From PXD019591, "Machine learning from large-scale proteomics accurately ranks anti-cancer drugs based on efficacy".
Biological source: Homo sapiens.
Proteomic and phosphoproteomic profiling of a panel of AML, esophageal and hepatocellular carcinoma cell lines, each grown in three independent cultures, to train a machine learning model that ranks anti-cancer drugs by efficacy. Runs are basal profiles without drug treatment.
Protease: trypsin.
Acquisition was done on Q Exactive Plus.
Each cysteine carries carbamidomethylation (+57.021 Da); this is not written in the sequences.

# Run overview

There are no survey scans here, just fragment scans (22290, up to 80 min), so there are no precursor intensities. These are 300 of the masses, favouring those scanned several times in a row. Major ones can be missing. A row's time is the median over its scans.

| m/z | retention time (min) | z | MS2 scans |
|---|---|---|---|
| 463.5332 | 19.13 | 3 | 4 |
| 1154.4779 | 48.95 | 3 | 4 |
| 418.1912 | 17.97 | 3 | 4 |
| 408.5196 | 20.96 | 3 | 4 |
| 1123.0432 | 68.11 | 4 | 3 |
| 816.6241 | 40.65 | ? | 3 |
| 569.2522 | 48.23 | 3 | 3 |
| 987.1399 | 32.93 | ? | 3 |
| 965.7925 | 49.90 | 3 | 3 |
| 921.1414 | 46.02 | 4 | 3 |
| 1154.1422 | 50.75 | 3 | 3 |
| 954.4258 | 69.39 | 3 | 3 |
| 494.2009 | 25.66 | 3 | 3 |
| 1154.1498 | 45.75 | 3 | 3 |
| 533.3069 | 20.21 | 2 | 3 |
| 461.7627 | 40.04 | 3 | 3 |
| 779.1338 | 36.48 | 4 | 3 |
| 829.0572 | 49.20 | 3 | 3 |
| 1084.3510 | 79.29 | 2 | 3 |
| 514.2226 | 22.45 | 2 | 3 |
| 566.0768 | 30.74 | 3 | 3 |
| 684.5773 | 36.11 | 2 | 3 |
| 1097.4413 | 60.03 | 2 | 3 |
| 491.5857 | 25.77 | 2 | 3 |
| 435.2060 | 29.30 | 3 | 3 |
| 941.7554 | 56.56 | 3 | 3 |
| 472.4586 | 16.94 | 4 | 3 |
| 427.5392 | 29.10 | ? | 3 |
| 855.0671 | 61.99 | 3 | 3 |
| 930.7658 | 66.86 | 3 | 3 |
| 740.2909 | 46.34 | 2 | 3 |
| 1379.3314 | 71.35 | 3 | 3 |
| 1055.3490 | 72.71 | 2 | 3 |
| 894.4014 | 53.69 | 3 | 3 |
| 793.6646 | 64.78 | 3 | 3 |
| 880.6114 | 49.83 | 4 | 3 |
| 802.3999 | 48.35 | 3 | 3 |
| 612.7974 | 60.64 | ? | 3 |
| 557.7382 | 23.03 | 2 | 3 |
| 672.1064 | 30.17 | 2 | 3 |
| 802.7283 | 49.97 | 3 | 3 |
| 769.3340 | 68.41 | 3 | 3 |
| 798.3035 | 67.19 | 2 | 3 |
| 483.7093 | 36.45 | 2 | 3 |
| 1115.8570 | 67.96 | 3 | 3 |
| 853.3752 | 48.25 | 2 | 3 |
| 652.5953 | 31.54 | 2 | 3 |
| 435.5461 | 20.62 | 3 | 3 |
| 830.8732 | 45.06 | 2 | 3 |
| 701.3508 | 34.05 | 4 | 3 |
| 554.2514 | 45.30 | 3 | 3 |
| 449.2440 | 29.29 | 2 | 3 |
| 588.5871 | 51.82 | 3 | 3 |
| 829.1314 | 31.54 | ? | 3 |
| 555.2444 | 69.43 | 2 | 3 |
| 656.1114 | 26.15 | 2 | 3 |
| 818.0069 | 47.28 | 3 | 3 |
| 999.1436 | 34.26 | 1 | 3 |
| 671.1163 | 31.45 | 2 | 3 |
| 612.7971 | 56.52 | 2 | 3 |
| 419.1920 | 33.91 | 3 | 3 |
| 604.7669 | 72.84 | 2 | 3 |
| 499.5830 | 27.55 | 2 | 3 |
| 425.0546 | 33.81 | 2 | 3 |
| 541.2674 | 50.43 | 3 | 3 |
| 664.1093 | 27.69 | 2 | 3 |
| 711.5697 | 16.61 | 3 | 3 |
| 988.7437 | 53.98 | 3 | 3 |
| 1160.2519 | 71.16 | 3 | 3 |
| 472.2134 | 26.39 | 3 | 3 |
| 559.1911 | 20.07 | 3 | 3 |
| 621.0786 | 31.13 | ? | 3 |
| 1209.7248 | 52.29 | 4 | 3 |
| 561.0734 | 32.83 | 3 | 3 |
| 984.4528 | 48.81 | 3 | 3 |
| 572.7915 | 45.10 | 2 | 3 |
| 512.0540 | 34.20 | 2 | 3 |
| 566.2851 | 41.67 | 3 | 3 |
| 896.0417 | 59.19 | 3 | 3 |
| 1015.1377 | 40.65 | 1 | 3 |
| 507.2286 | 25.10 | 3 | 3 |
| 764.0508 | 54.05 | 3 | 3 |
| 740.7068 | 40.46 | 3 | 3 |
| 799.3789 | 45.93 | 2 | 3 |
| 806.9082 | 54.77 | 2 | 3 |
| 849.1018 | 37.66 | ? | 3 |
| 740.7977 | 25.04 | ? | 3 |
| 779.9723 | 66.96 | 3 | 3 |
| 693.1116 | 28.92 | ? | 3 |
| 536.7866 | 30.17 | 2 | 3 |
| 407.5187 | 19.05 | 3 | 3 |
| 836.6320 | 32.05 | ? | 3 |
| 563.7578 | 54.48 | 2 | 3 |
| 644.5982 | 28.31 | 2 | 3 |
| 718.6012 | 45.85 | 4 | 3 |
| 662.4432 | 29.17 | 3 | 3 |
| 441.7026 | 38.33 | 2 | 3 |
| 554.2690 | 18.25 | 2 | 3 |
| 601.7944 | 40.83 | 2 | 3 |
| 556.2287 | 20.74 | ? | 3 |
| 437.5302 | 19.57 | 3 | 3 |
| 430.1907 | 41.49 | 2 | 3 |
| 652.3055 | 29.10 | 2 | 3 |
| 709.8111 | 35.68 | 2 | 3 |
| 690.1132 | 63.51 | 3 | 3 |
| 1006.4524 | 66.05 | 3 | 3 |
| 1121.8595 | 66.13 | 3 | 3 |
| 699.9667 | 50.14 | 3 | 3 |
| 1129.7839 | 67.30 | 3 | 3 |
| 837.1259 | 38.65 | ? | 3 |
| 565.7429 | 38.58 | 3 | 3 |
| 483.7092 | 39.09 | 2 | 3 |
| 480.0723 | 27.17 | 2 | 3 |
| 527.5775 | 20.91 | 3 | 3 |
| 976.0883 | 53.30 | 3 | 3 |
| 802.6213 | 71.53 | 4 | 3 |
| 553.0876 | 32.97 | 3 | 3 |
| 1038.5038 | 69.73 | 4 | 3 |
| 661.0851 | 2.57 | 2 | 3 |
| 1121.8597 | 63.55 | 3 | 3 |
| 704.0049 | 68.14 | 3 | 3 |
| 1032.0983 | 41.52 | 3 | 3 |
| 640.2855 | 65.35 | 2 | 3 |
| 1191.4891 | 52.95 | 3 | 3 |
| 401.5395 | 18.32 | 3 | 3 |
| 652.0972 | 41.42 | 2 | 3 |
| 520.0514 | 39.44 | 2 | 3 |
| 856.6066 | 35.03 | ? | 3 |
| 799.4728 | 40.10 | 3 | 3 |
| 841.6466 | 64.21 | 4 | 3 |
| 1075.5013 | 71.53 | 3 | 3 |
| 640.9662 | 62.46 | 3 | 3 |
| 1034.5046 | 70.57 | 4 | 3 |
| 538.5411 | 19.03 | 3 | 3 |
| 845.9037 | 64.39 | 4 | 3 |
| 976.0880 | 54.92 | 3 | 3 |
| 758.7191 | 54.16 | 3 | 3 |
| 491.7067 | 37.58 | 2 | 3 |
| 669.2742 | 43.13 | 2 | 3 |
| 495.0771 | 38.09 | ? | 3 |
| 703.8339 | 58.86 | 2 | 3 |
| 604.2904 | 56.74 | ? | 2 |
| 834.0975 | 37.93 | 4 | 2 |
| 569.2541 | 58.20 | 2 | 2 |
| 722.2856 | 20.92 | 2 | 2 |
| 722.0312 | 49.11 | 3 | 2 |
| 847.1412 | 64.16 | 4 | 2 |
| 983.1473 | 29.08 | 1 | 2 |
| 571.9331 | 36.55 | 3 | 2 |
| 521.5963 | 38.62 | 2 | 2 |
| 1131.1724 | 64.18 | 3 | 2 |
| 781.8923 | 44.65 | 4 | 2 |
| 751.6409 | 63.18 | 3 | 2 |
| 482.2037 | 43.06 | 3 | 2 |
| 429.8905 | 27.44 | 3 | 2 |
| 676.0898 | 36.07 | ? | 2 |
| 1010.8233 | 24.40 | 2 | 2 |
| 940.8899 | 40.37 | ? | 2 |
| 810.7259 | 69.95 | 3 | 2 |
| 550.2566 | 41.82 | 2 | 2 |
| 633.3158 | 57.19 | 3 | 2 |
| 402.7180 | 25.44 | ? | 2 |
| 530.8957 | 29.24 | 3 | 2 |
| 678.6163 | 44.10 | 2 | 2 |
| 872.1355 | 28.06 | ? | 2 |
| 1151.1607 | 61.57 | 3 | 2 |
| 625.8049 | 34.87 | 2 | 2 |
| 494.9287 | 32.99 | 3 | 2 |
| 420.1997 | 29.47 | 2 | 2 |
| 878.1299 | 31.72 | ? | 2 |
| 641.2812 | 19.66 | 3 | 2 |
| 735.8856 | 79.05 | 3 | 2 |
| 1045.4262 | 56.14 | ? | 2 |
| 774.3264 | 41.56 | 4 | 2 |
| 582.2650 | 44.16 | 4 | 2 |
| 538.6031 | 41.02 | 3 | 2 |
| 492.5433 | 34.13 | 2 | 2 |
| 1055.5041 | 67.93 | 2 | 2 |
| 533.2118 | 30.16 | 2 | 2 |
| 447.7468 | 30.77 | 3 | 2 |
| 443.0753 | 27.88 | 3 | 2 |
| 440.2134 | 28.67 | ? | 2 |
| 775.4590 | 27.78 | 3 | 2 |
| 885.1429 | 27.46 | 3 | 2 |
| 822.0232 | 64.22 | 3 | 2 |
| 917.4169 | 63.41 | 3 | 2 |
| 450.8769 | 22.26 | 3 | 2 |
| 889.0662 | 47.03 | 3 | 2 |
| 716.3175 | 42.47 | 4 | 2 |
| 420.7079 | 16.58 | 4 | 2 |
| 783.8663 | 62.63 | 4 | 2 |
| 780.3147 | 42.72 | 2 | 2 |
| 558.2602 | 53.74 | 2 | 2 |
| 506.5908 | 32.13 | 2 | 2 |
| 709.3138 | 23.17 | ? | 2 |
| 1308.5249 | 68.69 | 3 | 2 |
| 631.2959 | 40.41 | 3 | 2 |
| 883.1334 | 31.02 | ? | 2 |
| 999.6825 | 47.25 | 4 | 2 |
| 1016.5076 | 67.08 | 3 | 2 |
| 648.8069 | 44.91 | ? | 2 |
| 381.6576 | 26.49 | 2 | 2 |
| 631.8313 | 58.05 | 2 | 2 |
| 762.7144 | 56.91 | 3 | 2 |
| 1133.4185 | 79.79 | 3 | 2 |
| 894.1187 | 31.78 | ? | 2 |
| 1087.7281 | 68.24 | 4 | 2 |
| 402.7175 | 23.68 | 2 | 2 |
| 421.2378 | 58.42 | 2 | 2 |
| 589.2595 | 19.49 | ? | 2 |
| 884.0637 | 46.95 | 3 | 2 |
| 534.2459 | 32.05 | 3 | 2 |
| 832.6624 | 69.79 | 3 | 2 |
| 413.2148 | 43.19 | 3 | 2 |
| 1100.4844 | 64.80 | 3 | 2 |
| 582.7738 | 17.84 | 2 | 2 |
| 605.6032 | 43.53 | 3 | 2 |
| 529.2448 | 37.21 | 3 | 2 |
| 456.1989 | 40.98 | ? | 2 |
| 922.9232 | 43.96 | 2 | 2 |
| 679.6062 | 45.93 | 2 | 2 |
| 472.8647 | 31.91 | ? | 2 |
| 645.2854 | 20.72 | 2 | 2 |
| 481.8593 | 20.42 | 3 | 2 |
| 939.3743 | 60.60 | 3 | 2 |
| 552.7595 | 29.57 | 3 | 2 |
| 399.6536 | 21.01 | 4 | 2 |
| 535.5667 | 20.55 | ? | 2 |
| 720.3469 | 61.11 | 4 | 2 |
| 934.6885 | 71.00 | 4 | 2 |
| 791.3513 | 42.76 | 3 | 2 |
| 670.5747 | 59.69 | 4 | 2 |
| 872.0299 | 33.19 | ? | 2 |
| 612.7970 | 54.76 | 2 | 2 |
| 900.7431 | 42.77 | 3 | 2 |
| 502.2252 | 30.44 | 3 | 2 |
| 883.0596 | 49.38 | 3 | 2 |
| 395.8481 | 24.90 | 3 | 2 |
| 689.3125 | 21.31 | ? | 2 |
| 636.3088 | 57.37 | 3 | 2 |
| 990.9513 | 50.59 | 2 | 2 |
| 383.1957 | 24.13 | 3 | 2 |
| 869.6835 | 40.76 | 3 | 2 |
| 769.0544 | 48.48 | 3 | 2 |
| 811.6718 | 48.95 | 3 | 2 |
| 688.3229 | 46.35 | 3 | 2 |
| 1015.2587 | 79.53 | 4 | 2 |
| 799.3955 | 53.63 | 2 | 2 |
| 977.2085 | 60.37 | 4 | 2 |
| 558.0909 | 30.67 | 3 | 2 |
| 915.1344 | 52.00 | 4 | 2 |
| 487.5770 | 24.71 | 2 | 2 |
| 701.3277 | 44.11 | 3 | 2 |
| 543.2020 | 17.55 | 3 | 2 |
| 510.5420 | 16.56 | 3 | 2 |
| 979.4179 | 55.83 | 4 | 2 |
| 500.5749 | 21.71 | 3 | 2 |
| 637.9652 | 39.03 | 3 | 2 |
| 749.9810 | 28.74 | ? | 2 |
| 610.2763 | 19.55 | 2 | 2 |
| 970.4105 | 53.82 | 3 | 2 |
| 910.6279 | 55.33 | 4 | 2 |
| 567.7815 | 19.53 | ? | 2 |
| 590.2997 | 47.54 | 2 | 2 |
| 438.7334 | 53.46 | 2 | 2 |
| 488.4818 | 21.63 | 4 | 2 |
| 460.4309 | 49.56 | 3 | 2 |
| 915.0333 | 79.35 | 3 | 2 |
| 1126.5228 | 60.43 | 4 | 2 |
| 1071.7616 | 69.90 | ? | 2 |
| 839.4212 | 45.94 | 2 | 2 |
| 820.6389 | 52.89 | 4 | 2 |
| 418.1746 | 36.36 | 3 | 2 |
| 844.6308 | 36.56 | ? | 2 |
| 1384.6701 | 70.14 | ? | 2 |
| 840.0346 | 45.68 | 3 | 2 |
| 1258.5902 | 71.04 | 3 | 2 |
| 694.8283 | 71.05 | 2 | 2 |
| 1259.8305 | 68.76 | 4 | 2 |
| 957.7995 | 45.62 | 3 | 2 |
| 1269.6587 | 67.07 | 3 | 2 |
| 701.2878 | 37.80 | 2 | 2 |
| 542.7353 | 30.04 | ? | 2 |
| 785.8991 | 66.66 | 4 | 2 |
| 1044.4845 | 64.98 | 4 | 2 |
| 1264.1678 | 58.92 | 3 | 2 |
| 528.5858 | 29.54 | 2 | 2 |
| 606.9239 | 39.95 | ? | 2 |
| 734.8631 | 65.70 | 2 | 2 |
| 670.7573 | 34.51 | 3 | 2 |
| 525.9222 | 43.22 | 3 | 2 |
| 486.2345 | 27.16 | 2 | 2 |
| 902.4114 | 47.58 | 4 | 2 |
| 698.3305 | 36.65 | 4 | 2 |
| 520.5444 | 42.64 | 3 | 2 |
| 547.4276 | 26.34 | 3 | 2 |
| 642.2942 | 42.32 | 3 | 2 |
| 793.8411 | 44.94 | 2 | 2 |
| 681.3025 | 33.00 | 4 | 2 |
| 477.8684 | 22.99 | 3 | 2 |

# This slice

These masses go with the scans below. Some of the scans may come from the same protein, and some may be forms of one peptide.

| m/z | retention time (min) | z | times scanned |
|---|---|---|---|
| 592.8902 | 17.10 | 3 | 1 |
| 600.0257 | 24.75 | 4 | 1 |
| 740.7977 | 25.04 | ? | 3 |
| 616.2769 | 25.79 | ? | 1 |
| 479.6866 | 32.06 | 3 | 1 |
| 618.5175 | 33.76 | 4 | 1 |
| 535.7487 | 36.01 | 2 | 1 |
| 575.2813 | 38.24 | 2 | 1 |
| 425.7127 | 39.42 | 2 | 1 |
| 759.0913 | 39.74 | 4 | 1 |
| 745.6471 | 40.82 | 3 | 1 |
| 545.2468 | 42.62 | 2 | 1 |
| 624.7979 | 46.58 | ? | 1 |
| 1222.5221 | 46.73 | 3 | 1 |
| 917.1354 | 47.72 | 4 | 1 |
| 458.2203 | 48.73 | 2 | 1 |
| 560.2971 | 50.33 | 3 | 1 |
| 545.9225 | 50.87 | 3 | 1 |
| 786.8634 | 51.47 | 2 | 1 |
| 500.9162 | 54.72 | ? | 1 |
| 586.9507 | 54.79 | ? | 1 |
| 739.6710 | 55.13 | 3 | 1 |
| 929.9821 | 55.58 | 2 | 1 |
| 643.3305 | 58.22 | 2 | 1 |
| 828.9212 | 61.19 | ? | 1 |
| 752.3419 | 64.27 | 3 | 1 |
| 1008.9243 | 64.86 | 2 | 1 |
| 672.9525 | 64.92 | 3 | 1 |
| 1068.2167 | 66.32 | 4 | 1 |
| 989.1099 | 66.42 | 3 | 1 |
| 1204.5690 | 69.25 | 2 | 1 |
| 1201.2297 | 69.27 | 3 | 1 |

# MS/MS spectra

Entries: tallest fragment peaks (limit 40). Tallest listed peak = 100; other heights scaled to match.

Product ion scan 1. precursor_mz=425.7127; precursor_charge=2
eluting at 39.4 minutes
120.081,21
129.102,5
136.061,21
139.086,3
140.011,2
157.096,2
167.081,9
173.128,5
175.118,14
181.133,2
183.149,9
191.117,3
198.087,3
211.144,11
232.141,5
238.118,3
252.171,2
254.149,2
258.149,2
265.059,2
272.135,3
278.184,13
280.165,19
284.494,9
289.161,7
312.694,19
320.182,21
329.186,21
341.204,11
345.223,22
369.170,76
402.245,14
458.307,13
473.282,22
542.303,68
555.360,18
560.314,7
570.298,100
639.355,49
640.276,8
Proposed peptide: LPS(ph)ALNR (99%)
Fragment matches: {"y1": 175.118, "y2": 289.161, "y3": 402.245, "y4": 473.282, "y5": 640.276, "y6++": 369.170, "b2": 211.144, "y2-NH3": 272.135, "y5-H3PO4": 542.303, "y6-H3PO4": 639.355, "y6-H3PO4++": 320.182, "b3-H3PO4": 280.165, "a2": 183.149, "int PS(ph)": 265.059}

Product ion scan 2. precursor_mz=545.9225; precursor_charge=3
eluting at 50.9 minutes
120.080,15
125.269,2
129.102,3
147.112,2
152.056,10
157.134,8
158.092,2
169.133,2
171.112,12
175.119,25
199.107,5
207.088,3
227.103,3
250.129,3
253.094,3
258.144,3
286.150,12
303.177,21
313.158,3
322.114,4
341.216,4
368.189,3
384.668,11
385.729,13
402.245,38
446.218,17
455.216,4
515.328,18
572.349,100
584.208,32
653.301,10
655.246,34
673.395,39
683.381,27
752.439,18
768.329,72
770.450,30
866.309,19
Proposed peptide: IAS(ph)HDFDPTGLVQR (99%)
Fragment matches: {"y1": 175.119, "y2": 303.177, "y3": 402.245, "y4": 515.328, "y5": 572.349, "y6": 673.395, "y7": 770.450, "y7++": 385.729, "b7": 866.309, "y1-NH3": 158.092, "y2-NH3": 286.150, "y7-H2O": 752.439, "b6-H3PO4": 653.301, "b7-H3PO4": 768.329, "b7-H3PO4++": 384.668, "a2": 157.134, "int GL": 171.112, "int PT": 199.107, "int HD": 253.094, "int LVQ": 341.216, "imm(F)": 120.080}

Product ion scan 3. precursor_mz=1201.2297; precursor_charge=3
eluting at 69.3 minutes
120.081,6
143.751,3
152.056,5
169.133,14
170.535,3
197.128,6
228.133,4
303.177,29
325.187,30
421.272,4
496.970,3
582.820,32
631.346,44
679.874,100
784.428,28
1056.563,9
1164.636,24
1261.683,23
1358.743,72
Proposed peptide: FQNS(ph)SVEDDDDVVFIEPVQPPPPSVPVVADQR (30%); FQNSS(ph)VEDDDDVVFIEPVQPPPPSVPVVADQR (30%)
Fragment matches (first sequence): {"y2": 303.177, "y7": 784.428, "y11": 1164.636, "y11++": 582.820, "y12": 1261.683, "y12++": 631.346, "y13": 1358.743, "y13++": 679.874, "int PV-CO": 169.133, "int PV": 197.128, "int VQ": 228.133, "int PVQ": 325.187, "imm(F)": 120.081}

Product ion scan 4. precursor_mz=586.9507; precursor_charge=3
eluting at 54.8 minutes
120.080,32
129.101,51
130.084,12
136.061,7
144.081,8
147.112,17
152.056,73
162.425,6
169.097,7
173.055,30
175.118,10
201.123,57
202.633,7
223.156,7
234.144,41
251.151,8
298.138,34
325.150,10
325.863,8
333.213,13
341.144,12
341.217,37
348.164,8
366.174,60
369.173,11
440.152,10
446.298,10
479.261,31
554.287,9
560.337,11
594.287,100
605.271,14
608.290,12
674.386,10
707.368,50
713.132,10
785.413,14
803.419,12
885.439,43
Proposed peptide: DIHLDLPS(ph)NNNLVSK (99%)
Fragment matches: {"y1": 147.112, "y2": 234.144, "y3": 333.213, "y4": 446.298, "y5": 560.337, "y6": 674.386, "b3": 366.174, "b4": 479.261, "b5": 594.287, "b6": 707.368, "y1-H2O": 129.101, "y1-NH3": 130.084, "b3-H2O": 348.164, "b11-H3PO4++": 608.290, "a2": 201.123, "precursor-H3PO4+++": 554.287, "int IH-CO": 223.156, "int IH": 251.151}

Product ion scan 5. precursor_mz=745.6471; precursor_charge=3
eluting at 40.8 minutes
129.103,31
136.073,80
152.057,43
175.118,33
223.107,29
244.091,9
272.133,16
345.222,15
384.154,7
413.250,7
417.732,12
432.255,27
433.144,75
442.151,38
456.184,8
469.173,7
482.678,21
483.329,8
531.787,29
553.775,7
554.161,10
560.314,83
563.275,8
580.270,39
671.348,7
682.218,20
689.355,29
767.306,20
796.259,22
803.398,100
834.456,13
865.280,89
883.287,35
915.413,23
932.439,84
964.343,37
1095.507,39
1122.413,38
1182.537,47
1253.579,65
Proposed peptide: RDS(ph)DGANSVASYENEGASGIR (99%)
Fragment matches: {"y1": 175.118, "y3": 345.222, "y4": 432.255, "y6": 560.314, "y7": 689.355, "y8": 803.398, "y9": 932.439, "y10": 1095.507, "y11": 1182.537, "y12": 1253.579, "b2": 272.133, "b4": 554.161, "b6": 682.218, "b7": 796.259, "b8": 883.287, "b8++": 442.151, "y7-H2O": 671.348, "y9-NH3": 915.413, "b4-H3PO4": 456.184, "b8-H2O": 865.280, "b8-H2O++": 433.144, "b9-H2O": 964.343, "b9-H2O++": 482.678, "b11-H2O": 1122.413, "int EN": 244.091, "imm(Y)": 136.073}

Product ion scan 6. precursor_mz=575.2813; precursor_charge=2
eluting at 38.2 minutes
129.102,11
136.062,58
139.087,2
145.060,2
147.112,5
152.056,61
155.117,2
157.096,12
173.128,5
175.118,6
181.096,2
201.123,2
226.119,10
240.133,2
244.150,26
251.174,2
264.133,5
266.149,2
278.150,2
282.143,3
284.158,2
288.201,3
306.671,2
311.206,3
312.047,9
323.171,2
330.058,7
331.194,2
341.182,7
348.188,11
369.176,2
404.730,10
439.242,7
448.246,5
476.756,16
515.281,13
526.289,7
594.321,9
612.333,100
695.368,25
Proposed peptide: VGSLT(ph)PPSSPK (98%)
Fragment matches: {"y1": 147.112, "y3": 331.194, "y5": 515.281, "y6": 612.333, "y6++": 306.671, "b2": 157.096, "y6-H2O": 594.321, "y7-H3PO4": 695.368, "y7-H3PO4++": 348.188, "y8-H3PO4++": 404.730, "y9-H3PO4++": 448.246, "y10-H3PO4++": 476.756, "b2-H2O": 139.087, "b3-H2O": 226.119, "a2": 129.102, "precursor-H3PO4++": 526.289, "int GS": 145.060, "int SL-CO": 173.128, "int SL": 201.123, "int PPS-H2O": 264.133, "int PPS": 282.143, "int PPSS": 369.176}

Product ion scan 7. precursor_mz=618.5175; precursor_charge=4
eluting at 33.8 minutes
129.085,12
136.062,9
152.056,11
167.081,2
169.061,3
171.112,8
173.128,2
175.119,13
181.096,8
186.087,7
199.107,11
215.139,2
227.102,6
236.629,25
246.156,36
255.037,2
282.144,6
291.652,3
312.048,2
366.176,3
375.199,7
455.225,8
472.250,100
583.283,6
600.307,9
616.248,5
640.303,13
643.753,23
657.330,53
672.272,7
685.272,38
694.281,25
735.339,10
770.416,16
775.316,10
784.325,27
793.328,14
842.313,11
Proposed peptide: SS(ph)PVNNHHSPGQT(ph)PTLGQPEAR (35%); SS(ph)PVNNHHS(ph)PGQTPTLGQPEAR (25%); S(ph)SPVNNHHSPGQT(ph)PTLGQPEAR (10%); S(ph)SPVNNHHS(ph)PGQTPTLGQPEAR (5%)
Fragment matches (first sequence): {"y1": 175.119, "y2": 246.156, "y3": 375.199, "y4": 472.250, "y4++": 236.629, "y5": 600.307, "y6": 657.330, "y7": 770.416, "b2": 255.037, "y4-NH3": 455.225, "y5-NH3": 583.283, "y5-H2O++": 291.652, "y6-NH3": 640.303, "b15-H2O++": 842.313, "int LG": 171.112, "int PT-H2O": 181.096, "int GQ": 186.087, "int PT": 199.107, "int TL": 215.139, "int PE": 227.102}

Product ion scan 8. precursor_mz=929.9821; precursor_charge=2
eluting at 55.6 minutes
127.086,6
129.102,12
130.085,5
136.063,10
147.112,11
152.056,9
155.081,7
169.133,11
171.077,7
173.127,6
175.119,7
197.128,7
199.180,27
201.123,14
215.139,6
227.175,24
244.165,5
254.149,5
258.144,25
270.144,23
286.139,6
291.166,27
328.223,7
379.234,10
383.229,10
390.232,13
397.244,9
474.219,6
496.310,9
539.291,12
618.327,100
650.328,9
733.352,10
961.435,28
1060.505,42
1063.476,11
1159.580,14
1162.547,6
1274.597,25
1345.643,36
Proposed peptide: LITSVADVVNNDPMVGSK (99%)
Fragment matches: {"y1": 147.112, "y3": 291.166, "y4": 390.232, "y6": 618.327, "y7": 733.352, "y9": 961.435, "y10": 1060.505, "y11": 1159.580, "y12": 1274.597, "y13": 1345.643, "b2": 227.175, "b3": 328.223, "y1-H2O": 129.102, "y1-NH3": 130.085, "b4-H2O": 397.244, "b5-H2O": 496.310, "a2": 199.180, "int IT-H2O": 197.128, "int IT": 215.139, "int SVA": 258.144, "int VAD": 286.139}

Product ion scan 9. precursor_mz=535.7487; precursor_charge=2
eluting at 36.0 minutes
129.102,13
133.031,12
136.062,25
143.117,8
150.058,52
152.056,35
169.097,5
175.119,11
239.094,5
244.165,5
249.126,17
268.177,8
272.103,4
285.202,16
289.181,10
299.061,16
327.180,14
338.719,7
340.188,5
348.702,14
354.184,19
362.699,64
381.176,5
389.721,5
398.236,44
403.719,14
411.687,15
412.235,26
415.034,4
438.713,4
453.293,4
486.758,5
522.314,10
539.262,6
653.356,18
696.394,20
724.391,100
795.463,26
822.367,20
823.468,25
Proposed peptide: KRPAS(ph)MAVM (99%)
Fragment matches: {"y1": 150.058, "y2": 249.126, "b2": 285.202, "b4": 453.293, "b7": 822.367, "b7++": 411.687, "b2-NH3": 268.177, "b5-H3PO4": 522.314, "b6-H3PO4": 653.356, "b6-H3PO4++": 327.180, "b7-H3PO4": 724.391, "b7-H3PO4++": 362.699, "b8-H3PO4++": 412.235, "precursor-H3PO4++": 486.758, "int PA": 169.097}

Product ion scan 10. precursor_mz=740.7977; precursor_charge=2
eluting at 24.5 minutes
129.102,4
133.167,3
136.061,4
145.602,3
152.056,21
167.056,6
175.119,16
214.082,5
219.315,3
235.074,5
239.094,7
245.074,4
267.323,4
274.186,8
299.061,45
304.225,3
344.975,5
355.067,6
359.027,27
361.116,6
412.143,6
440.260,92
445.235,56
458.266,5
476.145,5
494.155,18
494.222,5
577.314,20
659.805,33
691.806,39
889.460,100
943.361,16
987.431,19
Proposed peptide: SGSM(ox)DPSGAHPS(ph)VR (90%)
Fragment matches: {"y1": 175.119, "y2": 274.186, "y9": 987.431, "y9++": 494.222, "b5": 494.155, "b10": 943.361, "y4-H3PO4": 440.260, "y5-H3PO4": 577.314, "y9-H3PO4": 889.460, "y9-H3PO4++": 445.235, "b3-H2O": 214.082, "b4-H2O": 361.116, "b5-H2O": 476.145, "precursor-H3PO4++": 691.806, "int SM(ox)": 235.074}

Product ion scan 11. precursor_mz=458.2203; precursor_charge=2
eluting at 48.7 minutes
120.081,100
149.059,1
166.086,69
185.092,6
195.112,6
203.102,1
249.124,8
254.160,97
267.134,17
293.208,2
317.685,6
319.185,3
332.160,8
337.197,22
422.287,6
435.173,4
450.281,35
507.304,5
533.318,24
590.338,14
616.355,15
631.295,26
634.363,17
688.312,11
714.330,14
Proposed peptide: RPT(ph)LTTF (99%)
Fragment matches: {"y1": 166.086, "y2": 267.134, "b2": 254.160, "b3": 435.173, "y2-H2O": 249.124, "b3-H3PO4": 337.197, "b4-H3PO4": 450.281, "b5-H2O": 631.295, "int TT-H2O": 185.092, "int TT": 203.102, "imm(F)": 120.081}

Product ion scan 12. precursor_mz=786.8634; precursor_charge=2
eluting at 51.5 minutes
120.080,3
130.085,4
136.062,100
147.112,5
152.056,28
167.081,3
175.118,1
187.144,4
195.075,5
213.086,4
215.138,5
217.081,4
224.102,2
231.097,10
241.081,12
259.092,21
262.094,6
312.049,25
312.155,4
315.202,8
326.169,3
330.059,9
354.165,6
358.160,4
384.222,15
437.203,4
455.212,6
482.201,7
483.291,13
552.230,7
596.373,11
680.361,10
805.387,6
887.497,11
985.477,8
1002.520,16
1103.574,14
Proposed peptide: EELTDYQLVS(ph)PAK (99%)
Fragment matches: {"y1": 147.112, "y3": 315.202, "y4": 482.201, "y8": 985.477, "b2": 259.092, "y1-NH3": 130.085, "y4-H3PO4": 384.222, "y5-H3PO4": 483.291, "y6-H3PO4": 596.373, "y7-NH3": 805.387, "y8-H3PO4": 887.497, "y9-H3PO4": 1002.520, "y10-H3PO4": 1103.574, "b2-H2O": 241.081, "b3-H2O": 354.165, "b4-H2O": 455.212, "a2": 231.097, "int LT-CO": 187.144, "int LT": 215.138, "int TD": 217.081}

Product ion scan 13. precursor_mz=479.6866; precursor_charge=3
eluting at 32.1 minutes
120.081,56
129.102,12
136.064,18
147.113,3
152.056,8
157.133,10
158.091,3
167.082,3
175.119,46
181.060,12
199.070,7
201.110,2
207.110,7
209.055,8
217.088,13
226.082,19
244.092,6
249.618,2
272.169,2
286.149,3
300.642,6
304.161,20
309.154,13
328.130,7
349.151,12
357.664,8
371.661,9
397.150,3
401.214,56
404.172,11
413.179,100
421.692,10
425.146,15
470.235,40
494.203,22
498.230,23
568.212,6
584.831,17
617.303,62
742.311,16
Proposed peptide: no peptide assigned

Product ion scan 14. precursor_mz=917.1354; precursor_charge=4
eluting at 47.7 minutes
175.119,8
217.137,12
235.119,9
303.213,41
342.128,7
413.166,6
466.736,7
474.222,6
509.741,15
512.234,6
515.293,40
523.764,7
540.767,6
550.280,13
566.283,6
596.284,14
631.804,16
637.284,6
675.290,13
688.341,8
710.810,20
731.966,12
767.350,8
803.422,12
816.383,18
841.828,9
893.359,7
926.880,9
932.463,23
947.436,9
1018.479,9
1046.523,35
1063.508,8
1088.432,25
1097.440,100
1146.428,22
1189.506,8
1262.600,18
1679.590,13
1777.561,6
Proposed peptide: not identified

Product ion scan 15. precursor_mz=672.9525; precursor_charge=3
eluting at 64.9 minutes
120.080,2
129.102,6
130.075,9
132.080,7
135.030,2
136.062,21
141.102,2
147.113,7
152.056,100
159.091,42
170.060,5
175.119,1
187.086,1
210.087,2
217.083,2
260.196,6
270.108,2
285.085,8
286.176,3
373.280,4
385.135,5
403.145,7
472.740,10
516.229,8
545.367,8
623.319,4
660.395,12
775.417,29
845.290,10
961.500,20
Proposed peptide: GTGQS(ph)DDSDIWDDTALIK (35%); GTGQSDDS(ph)DIWDDTALIK (35%); GT(ph)GQSDDSDIWDDTALIK (15%)
Fragment matches (first sequence): {"y1": 147.113, "y2": 260.196, "y3": 373.280, "y5": 545.367, "y6": 660.395, "y7": 775.417, "y8": 961.500, "y1-H2O": 129.102, "y8-NH3++": 472.740, "b9-H3PO4": 845.290, "int DT": 217.083, "int TAL": 286.176, "int DDTA": 403.145, "imm(W)": 159.091}

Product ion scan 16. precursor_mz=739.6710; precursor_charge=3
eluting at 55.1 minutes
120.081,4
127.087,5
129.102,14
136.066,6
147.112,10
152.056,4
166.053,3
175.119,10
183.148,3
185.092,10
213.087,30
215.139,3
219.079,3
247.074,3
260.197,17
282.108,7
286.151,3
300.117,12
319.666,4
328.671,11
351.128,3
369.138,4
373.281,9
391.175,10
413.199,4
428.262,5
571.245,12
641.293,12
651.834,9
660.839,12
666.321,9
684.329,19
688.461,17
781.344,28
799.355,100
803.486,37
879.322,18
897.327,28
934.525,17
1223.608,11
Proposed peptide: ERS(ph)ESLDPDSSMDTTLILK (50%); ERSES(ph)LDPDSSMDTTLILK (45%)
Fragment matches (first sequence): {"y1": 147.112, "y2": 260.197, "y3": 373.281, "y6": 688.461, "y7": 803.486, "y8": 934.525, "y11": 1223.608, "y12++": 660.839, "b2": 286.151, "b7": 897.327, "y1-H2O": 129.102, "y12-H2O++": 651.834, "b5-H3PO4": 571.245, "b6-H3PO4": 684.329, "b7-H3PO4": 799.355, "b7-H2O": 879.322, "int DP-CO": 185.092, "int DP": 213.087, "int TL": 215.139, "int SM": 219.079, "int MD": 247.074, "int PDS-H2O": 282.108, "int PDS": 300.117}

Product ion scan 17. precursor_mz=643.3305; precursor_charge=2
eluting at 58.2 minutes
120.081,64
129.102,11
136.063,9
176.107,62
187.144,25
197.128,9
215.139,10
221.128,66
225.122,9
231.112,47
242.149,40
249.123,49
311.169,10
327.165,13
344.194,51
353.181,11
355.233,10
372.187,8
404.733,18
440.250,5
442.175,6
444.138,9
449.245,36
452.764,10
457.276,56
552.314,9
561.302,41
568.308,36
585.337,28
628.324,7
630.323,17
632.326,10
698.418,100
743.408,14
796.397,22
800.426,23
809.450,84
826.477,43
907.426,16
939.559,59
Proposed peptide: FTIQLQLS(ph)QK (90%)
Fragment matches: {"y3": 442.175, "y6": 796.397, "b2": 249.123, "y1-H2O": 129.102, "y4-H3PO4": 457.276, "y6-H3PO4": 698.418, "y7-NH3": 907.426, "y8-H3PO4": 939.559, "b2-H2O": 231.112, "b3-H2O": 344.194, "b5-H2O": 585.337, "b7-H2O": 826.477, "a2": 221.128, "int TI-CO": 187.144, "int TI-H2O": 197.128, "int TI": 215.139, "int IQ": 242.149, "int IQL": 355.233, "imm(F)": 120.081}

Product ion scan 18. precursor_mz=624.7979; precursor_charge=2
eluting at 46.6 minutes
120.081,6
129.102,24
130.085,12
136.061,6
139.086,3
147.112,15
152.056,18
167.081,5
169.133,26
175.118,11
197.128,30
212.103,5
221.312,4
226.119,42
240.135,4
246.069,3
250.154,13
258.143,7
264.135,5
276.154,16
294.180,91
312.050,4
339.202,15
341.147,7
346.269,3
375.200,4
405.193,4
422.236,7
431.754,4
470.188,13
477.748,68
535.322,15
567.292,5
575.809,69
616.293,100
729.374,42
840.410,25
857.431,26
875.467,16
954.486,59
Proposed peptide: T(ph)LPQLPNEEK (99%)
Fragment matches: {"y1": 147.112, "y2": 276.154, "y3": 405.193, "y5": 616.293, "y6": 729.374, "y7": 857.431, "y8": 954.486, "y8++": 477.748, "y1-H2O": 129.102, "y1-NH3": 130.085, "y2-H2O": 258.143, "y7-NH3": 840.410, "b2-H3PO4": 197.128, "b3-H3PO4": 294.180, "b4-H3PO4": 422.236, "b5-H3PO4": 535.322, "b8-H3PO4": 875.467, "precursor-H3PO4++": 575.809, "int PN": 212.103, "int PQ": 226.119, "int LPQ": 339.202, "int PNE": 341.147, "int PNEE": 470.188}

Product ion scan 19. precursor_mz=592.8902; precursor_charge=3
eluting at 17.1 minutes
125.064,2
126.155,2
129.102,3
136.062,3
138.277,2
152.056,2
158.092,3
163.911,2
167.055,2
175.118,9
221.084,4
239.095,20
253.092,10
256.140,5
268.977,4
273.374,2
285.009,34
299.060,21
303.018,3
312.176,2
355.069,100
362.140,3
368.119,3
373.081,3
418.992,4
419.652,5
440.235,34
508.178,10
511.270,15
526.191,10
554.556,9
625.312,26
Proposed peptide: HDDGTQS(ph)DSENAGAHR (85%); HDDGT(ph)QSDSENAGAHR (10%); HDDGTQSDS(ph)ENAGAHR (5%)
Fragment matches (first sequence): {"y1": 175.118, "y2": 312.176, "y4": 440.235, "y5": 511.270, "y5++": 256.140, "y6": 625.312, "b2": 253.092, "b3": 368.119, "b5": 526.191, "y1-NH3": 158.092, "b5-H2O": 508.178, "b7-H3PO4++": 362.140, "b8-H3PO4++": 419.652}

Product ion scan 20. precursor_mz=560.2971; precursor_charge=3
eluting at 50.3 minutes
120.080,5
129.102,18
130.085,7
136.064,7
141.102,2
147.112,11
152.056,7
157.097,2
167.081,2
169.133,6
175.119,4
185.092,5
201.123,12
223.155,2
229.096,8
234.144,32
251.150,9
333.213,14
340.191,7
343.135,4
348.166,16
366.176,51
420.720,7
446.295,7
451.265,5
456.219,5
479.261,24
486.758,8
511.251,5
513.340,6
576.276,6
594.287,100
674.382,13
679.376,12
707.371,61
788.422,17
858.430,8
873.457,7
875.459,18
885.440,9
Relative to scan 4, this peptide measures about 79.96 Da lighter. Recurring here: scan 4's b4, b5, b6, y1, y2, y3, y4 and y6.
Proposed peptide: DIHLDLPSNNNLVSK (99%)
Fragment matches: {"y1": 147.112, "y2": 234.144, "y3": 333.213, "y4": 446.295, "y6": 674.382, "y7": 788.422, "y8": 875.459, "y9++": 486.758, "b3": 366.176, "b4": 479.261, "b5": 594.287, "b6": 707.371, "y1-H2O": 129.102, "y1-NH3": 130.085, "y8-NH3": 858.430, "b3-H2O": 348.166, "b5-H2O": 576.276, "a2": 201.123, "a4": 451.265, "a6": 679.376, "int PS-CO": 157.097, "int PS-H2O": 167.081, "int PS": 185.092, "int IH-CO": 223.155, "int IH": 251.150, "int NNN": 343.135, "int NNNL": 456.219}

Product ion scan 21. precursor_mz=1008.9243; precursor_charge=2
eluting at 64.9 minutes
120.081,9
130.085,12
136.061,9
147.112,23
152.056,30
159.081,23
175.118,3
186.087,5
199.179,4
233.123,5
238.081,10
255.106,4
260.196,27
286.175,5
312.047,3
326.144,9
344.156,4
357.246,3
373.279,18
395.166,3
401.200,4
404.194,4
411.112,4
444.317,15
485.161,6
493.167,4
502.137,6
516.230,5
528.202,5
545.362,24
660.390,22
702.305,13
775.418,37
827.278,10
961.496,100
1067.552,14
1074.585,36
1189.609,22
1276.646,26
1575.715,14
Proposed peptide: GTGQS(ph)DDSDIWDDTALIK (98%)
Fragment matches: {"y1": 147.112, "y2": 260.196, "y3": 373.279, "y4": 444.317, "y5": 545.362, "y6": 660.390, "y7": 775.418, "y8": 961.496, "y9": 1074.585, "y10": 1189.609, "y11": 1276.646, "b4": 344.156, "y1-NH3": 130.085, "y14-H3PO4": 1575.715, "b4-H2O": 326.144, "b6-H3PO4": 528.202, "int GQ": 186.087, "int TAL": 286.175, "int DTAL": 401.200}

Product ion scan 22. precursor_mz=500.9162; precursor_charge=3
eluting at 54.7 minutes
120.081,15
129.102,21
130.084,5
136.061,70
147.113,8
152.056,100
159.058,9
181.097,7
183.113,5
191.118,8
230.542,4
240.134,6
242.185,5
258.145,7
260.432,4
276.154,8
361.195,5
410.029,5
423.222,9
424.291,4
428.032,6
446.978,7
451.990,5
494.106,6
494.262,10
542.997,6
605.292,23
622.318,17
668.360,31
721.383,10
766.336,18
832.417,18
Proposed peptide: KIS(ph)LEDIQAFEK (99%)
Fragment matches: {"y1": 147.113, "y2": 276.154, "y3": 423.222, "y4": 494.262, "y5": 622.318, "b2": 242.185, "b6": 766.336, "y1-H2O": 129.102, "y1-NH3": 130.084, "y2-H2O": 258.145, "y5-NH3": 605.292, "y7-H2O": 832.417, "b4-H3PO4": 424.291, "b6-H3PO4": 668.360, "imm(F)": 120.081}

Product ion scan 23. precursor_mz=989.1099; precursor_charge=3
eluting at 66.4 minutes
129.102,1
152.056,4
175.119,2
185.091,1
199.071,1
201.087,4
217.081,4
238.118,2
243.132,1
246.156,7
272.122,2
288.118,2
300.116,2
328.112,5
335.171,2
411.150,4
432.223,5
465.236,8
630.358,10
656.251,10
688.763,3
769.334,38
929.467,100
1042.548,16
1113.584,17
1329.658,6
Proposed peptide: AEAES(ph)DALPDDTVIESEALPSDIAAEAR (85%)
Fragment matches: {"y1": 175.119, "y2": 246.156, "y6": 630.358, "y9": 929.467, "y9++": 465.236, "y10": 1042.548, "y11": 1113.584, "y13": 1329.658, "b2": 201.087, "b3": 272.122, "b7-H3PO4": 656.251, "b8-H3PO4": 769.334, "int PS": 185.091, "int DT-H2O": 199.071, "int DT": 217.081, "int IE": 243.132, "int SEA": 288.118, "int PSD": 300.116, "int PDD": 328.112}

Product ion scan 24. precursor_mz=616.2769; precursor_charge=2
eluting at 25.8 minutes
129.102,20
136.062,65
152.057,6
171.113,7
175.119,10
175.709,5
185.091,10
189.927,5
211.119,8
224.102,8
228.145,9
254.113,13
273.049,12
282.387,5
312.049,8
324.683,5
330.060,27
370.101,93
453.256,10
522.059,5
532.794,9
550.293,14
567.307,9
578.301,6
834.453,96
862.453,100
Proposed peptide: ARPQPSGPAPS(ph)S (65%); ARPQPSGPAPSS(ph) (25%)
Fragment matches (first sequence): {"y2": 273.049, "y3": 370.101, "b2": 228.145, "b4": 453.256, "b9": 862.453, "b2-NH3": 211.119, "a9": 834.453, "int PS": 185.091}

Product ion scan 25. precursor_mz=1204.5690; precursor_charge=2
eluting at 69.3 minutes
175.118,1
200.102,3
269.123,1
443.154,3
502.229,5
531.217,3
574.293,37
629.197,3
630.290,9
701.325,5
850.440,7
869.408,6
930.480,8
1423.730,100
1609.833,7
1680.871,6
Proposed peptide: AQS(ph)FDVASVPPVAEWAVPQSSR (90%)
Fragment matches: {"y1": 175.118, "y5": 574.293, "y8": 930.480, "y13": 1423.730, "y15": 1609.833, "y16": 1680.871, "b2": 200.102, "b5": 629.197, "b3-H3PO4": 269.123, "b5-H3PO4": 531.217, "b6-H3PO4": 630.290, "b7-H3PO4": 701.325}

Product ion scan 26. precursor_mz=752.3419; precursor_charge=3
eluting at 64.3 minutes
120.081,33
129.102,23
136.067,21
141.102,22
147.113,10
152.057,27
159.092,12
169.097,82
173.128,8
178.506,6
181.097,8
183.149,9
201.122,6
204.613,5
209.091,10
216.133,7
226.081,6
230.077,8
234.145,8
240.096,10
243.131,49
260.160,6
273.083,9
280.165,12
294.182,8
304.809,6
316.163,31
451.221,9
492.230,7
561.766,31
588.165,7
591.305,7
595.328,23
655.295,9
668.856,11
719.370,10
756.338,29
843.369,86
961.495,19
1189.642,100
Proposed peptide: (pyro)-QPLEQNQTIS(ph)PLSTYEESK (98%)
Fragment matches: {"y1": 147.113, "y2": 234.145, "y4": 492.230, "y5": 655.295, "y6": 756.338, "y7": 843.369, "b2": 209.091, "b4": 451.221, "y1-H2O": 129.102, "y2-H2O": 216.133, "y10-H3PO4++": 561.766, "a2": 181.097, "a3": 294.182}

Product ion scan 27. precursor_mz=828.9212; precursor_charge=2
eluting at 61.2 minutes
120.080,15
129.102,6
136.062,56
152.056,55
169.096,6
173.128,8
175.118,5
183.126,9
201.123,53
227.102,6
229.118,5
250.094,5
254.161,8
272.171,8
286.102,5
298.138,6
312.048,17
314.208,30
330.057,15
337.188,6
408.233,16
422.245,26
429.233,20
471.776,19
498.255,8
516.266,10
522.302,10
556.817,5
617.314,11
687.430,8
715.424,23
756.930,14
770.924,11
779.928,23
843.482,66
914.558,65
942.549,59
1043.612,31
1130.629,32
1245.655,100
Proposed peptide: RPPGPPLQVTSDLS(ph)L (99%)
Fragment matches: {"b2": 254.161, "b4": 408.233, "b7": 715.424, "b8": 843.482, "b8++": 422.245, "b9": 942.549, "b9++": 471.776, "b10++": 522.302, "b11": 1130.629, "b12": 1245.655, "y2-H3PO4": 201.123, "y3-H3PO4": 314.208, "y4-H3PO4": 429.233, "y5-H3PO4": 516.266, "y6-H3PO4": 617.314, "b11-H2O++": 556.817, "a7": 687.430, "a9": 914.558, "precursor-H3PO4++": 779.928, "int DL": 229.118}

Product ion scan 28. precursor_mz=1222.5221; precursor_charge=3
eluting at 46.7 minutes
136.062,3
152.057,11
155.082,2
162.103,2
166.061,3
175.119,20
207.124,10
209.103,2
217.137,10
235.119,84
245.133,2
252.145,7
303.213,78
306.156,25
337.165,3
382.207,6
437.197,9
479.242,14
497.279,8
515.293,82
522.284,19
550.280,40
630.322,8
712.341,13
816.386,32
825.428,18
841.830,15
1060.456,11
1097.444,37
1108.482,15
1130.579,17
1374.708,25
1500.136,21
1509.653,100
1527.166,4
Proposed peptide: MLPHAPGVQMQAIPEDAVHEDS(ph)GDEDGEDPDKR (90%)
Fragment matches: {"y1": 175.119, "y2": 303.213, "y4": 515.293, "y5": 630.322, "y7": 816.386, "y9": 1060.456, "b2": 245.133, "b4": 479.242, "b5": 550.280, "b13": 1374.708, "y4-H2O": 497.279, "y15-H3PO4++": 841.830, "y20-H3PO4++": 1097.444, "y28-H3PO4++": 1509.653, "a2": 217.137, "a5": 522.284, "int PG": 155.082, "int PH-CO": 207.124, "int HA": 209.103, "int PH": 235.119, "int PHA": 306.156, "int PGVQ": 382.207}

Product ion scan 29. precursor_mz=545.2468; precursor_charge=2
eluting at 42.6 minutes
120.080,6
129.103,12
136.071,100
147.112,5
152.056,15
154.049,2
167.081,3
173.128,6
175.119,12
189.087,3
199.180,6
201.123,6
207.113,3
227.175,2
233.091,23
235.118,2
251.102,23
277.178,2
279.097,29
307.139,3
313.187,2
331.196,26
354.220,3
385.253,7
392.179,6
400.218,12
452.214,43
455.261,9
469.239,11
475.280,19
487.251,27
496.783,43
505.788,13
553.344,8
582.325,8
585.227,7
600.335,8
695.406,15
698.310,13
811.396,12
Proposed peptide: YDIISS(ph)PSK (95%)
Fragment matches: {"y1": 147.112, "y3": 331.196, "y5": 585.227, "y6": 698.310, "y7": 811.396, "b2": 279.097, "b3": 392.179, "y1-H2O": 129.103, "y3-H2O": 313.187, "y4-H3PO4": 400.218, "y6-H3PO4": 600.335, "b4-H2O": 487.251, "a2": 251.102}

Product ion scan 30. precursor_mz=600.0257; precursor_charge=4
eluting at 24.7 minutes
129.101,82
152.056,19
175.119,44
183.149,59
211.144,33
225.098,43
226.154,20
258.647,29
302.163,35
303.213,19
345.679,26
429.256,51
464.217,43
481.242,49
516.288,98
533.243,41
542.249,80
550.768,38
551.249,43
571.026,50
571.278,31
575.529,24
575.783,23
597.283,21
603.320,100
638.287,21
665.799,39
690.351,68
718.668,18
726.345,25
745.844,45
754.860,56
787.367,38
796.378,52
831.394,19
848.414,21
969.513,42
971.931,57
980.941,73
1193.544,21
Proposed peptide: KPLTTSGFHHSEEGTSSSGS(ph)KR (95%)
Fragment matches: {"y1": 175.119, "y2": 303.213, "b2": 226.154, "b9": 969.513, "b13++": 726.345, "b14++": 754.860, "y4-H3PO4": 429.256, "y5-H3PO4": 516.288, "y5-H3PO4++": 258.647, "y6-H3PO4": 603.320, "y6-H3PO4++": 302.163, "y7-H3PO4": 690.351, "y7-H3PO4++": 345.679, "y9-H3PO4": 848.414, "y12-H3PO4": 1193.544, "y13-H3PO4++": 665.799, "y19-H3PO4++": 980.941, "b14-H2O++": 745.844, "b15-H2O++": 796.378, "precursor-H3PO4++++": 575.529, "int PL-CO": 183.149, "int PL": 211.144, "int HS": 225.098, "precursor-H3PO4++++ M+1": 575.783}

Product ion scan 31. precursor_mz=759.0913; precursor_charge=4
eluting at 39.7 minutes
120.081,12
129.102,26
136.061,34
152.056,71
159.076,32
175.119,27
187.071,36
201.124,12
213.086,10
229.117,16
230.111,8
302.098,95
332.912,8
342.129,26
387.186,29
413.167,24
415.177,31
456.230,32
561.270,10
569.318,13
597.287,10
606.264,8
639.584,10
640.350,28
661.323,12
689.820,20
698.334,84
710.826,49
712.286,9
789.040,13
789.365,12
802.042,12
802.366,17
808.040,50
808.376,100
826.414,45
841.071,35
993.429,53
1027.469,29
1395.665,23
Proposed peptide: GEDLVGS(ph)LN(deam)GGHANVHPSQEQGEALSGHR (75%); GEDLVGS(ph)LNGGHAN(deam)VHPSQEQGEALSGHR (15%)
Fragment matches (first sequence): {"y1": 175.119, "y4": 456.230, "y5": 569.318, "y6": 640.350, "y8": 826.414, "y13": 1395.665, "y13++": 698.334, "b2": 187.071, "b3": 302.098, "b4": 415.177, "y11-H2O++": 597.287, "y13-NH3++": 689.820, "a2": 159.076, "a4": 387.186, "int LS": 201.124, "int DL": 229.117}

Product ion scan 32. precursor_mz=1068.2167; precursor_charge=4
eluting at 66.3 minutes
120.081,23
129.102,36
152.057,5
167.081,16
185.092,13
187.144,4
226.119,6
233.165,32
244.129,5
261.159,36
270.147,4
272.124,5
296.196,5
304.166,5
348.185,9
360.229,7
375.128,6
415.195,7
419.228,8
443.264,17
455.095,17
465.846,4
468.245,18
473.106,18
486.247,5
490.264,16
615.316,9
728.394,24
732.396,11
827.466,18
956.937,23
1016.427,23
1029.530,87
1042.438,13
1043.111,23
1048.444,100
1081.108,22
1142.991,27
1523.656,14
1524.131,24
Proposed peptide: FIVT(ph)LDGVPSPPGYMSDQEEDMCFEGMKPVNQTAASNK (40%); FIVTLDGVPS(ph)PPGYMSDQEEDMCFEGMKPVNQTAASNK (35%); FIVTLDGVPSPPGYMS(ph)DQEEDMCFEGMKPVNQTAASNK (10%); FIVTLDGVPSPPGY(ph)MSDQEEDMCFEGMKPVNQTAASNK (5%)
Fragment matches (first sequence): {"y3": 348.185, "y4": 419.228, "y5": 490.264, "y10": 1029.530, "y17++": 956.937, "b2": 261.159, "b3": 360.229, "y1-H2O": 129.102, "y2-NH3": 244.129, "y27-H2O++": 1523.656, "y27-NH3++": 1524.131, "b4-H3PO4": 443.264, "b7-H3PO4": 728.394, "b8-H3PO4": 827.466, "a2": 233.165, "int PS-H2O": 167.081, "int PS": 185.092, "int DGV": 272.124, "int PPGY": 415.195, "imm(F)": 120.081}

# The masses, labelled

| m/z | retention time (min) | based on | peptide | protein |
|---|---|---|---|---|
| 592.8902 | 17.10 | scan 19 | HDDGTQS(ph)DSENAGAHR (site uncertain) | CEP170 |
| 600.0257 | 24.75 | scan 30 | KPLTTSGFHHSEEGTSSSGS(ph)KR | CEP170 |
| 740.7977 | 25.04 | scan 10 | SGSM(ox)DPSGAHPS(ph)VR | KHDRBS1 |
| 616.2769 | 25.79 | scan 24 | ARPQPSGPAPS(ph)S (site uncertain) | NSMCE3 |
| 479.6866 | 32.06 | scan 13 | unlabelled | - |
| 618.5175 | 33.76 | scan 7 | SS(ph)PVNNHHSPGQT(ph)PTLGQPEAR (only a guess) | CEP170 (or a close relative), if the peptide is right |
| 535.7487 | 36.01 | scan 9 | KRPAS(ph)MAVM | ARHGAP17 |
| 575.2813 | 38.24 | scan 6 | VGSLT(ph)PPSSPK | AAK1 |
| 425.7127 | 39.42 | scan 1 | LPS(ph)ALNR | CRTC2 |
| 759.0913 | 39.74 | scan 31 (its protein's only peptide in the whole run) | GEDLVGS(ph)LN(deam)GGHANVHPSQEQGEALSGHR (uncertain) | UVRAG (rests on one peptide) |
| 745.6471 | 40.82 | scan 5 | RDS(ph)DGANSVASYENEGASGIR | LAT |
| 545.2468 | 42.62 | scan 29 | YDIISS(ph)PSK | NIPBL |
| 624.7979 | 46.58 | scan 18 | T(ph)LPQLPNEEK | CEP170 |
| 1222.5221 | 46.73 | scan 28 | MLPHAPGVQMQAIPEDAVHEDS(ph)GDEDGEDPDKR | HDAC2 |
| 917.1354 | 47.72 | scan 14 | unlabelled | - |
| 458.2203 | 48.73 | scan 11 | RPT(ph)LTTF | SPN |
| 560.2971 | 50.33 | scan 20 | DIHLDLPSNNNLVSK | SON |
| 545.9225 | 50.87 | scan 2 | IAS(ph)HDFDPTGLVQR | ARHGEF12 |
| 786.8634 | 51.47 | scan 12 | EELTDYQLVS(ph)PAK | DDX24 |
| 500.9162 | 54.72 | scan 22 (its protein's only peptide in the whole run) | KIS(ph)LEDIQAFEK | DNAJC9 (rests on one peptide) |
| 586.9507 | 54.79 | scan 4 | DIHLDLPS(ph)NNNLVSK | SON |
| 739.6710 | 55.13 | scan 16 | ERS(ph)ESLDPDSSMDTTLILK (site uncertain) | CEP170 |
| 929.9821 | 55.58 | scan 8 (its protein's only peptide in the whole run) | LITSVADVVNNDPMVGSK | PYGL (rests on one peptide) |
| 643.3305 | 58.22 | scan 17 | FTIQLQLS(ph)QK | CEP170 |
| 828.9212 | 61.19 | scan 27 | RPPGPPLQVTSDLS(ph)L | FMNL1 |
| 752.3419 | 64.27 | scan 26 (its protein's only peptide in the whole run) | (pyro)-QPLEQNQTIS(ph)PLSTYEESK | ZNF148 (rests on one peptide) |
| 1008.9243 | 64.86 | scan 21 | GTGQS(ph)DDSDIWDDTALIK | SMN1 |
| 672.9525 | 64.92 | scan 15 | GTGQS(ph)DDSDIWDDTALIK (site uncertain) | SMN1 |
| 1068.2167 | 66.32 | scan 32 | FIVT(ph)LDGVPSPPGYMSDQEEDMCFEGMKPVNQTAASNK (site uncertain) | ZC3H14 |
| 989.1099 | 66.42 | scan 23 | AEAES(ph)DALPDDTVIESEALPSDIAAEAR | DDX24 |
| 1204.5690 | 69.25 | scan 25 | AQS(ph)FDVASVPPVAEWAVPQSSR | ITSN1 |
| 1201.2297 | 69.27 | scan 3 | FQNS(ph)SVEDDDDVVFIEPVQPPPPSVPVVADQR (only a guess) | ZMYM2, if the peptide is right |

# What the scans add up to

- Scans 12 and 23: 2 peptides of ATP-dependent RNA helicase DDX24 (DDX24, Q9GZR7). These scans cover residues 51-63 and 291-318 of its 859 residues.
- Scans 16, 17, 18, 19 and 30: 5 peptides of Centrosomal protein of 170 kDa (CEP170, Q5SW79). These scans cover residues 115-124, 373-388, 561-582, 644-653 and 877-895 of its 1584 residues. Scan 7 may belong here too.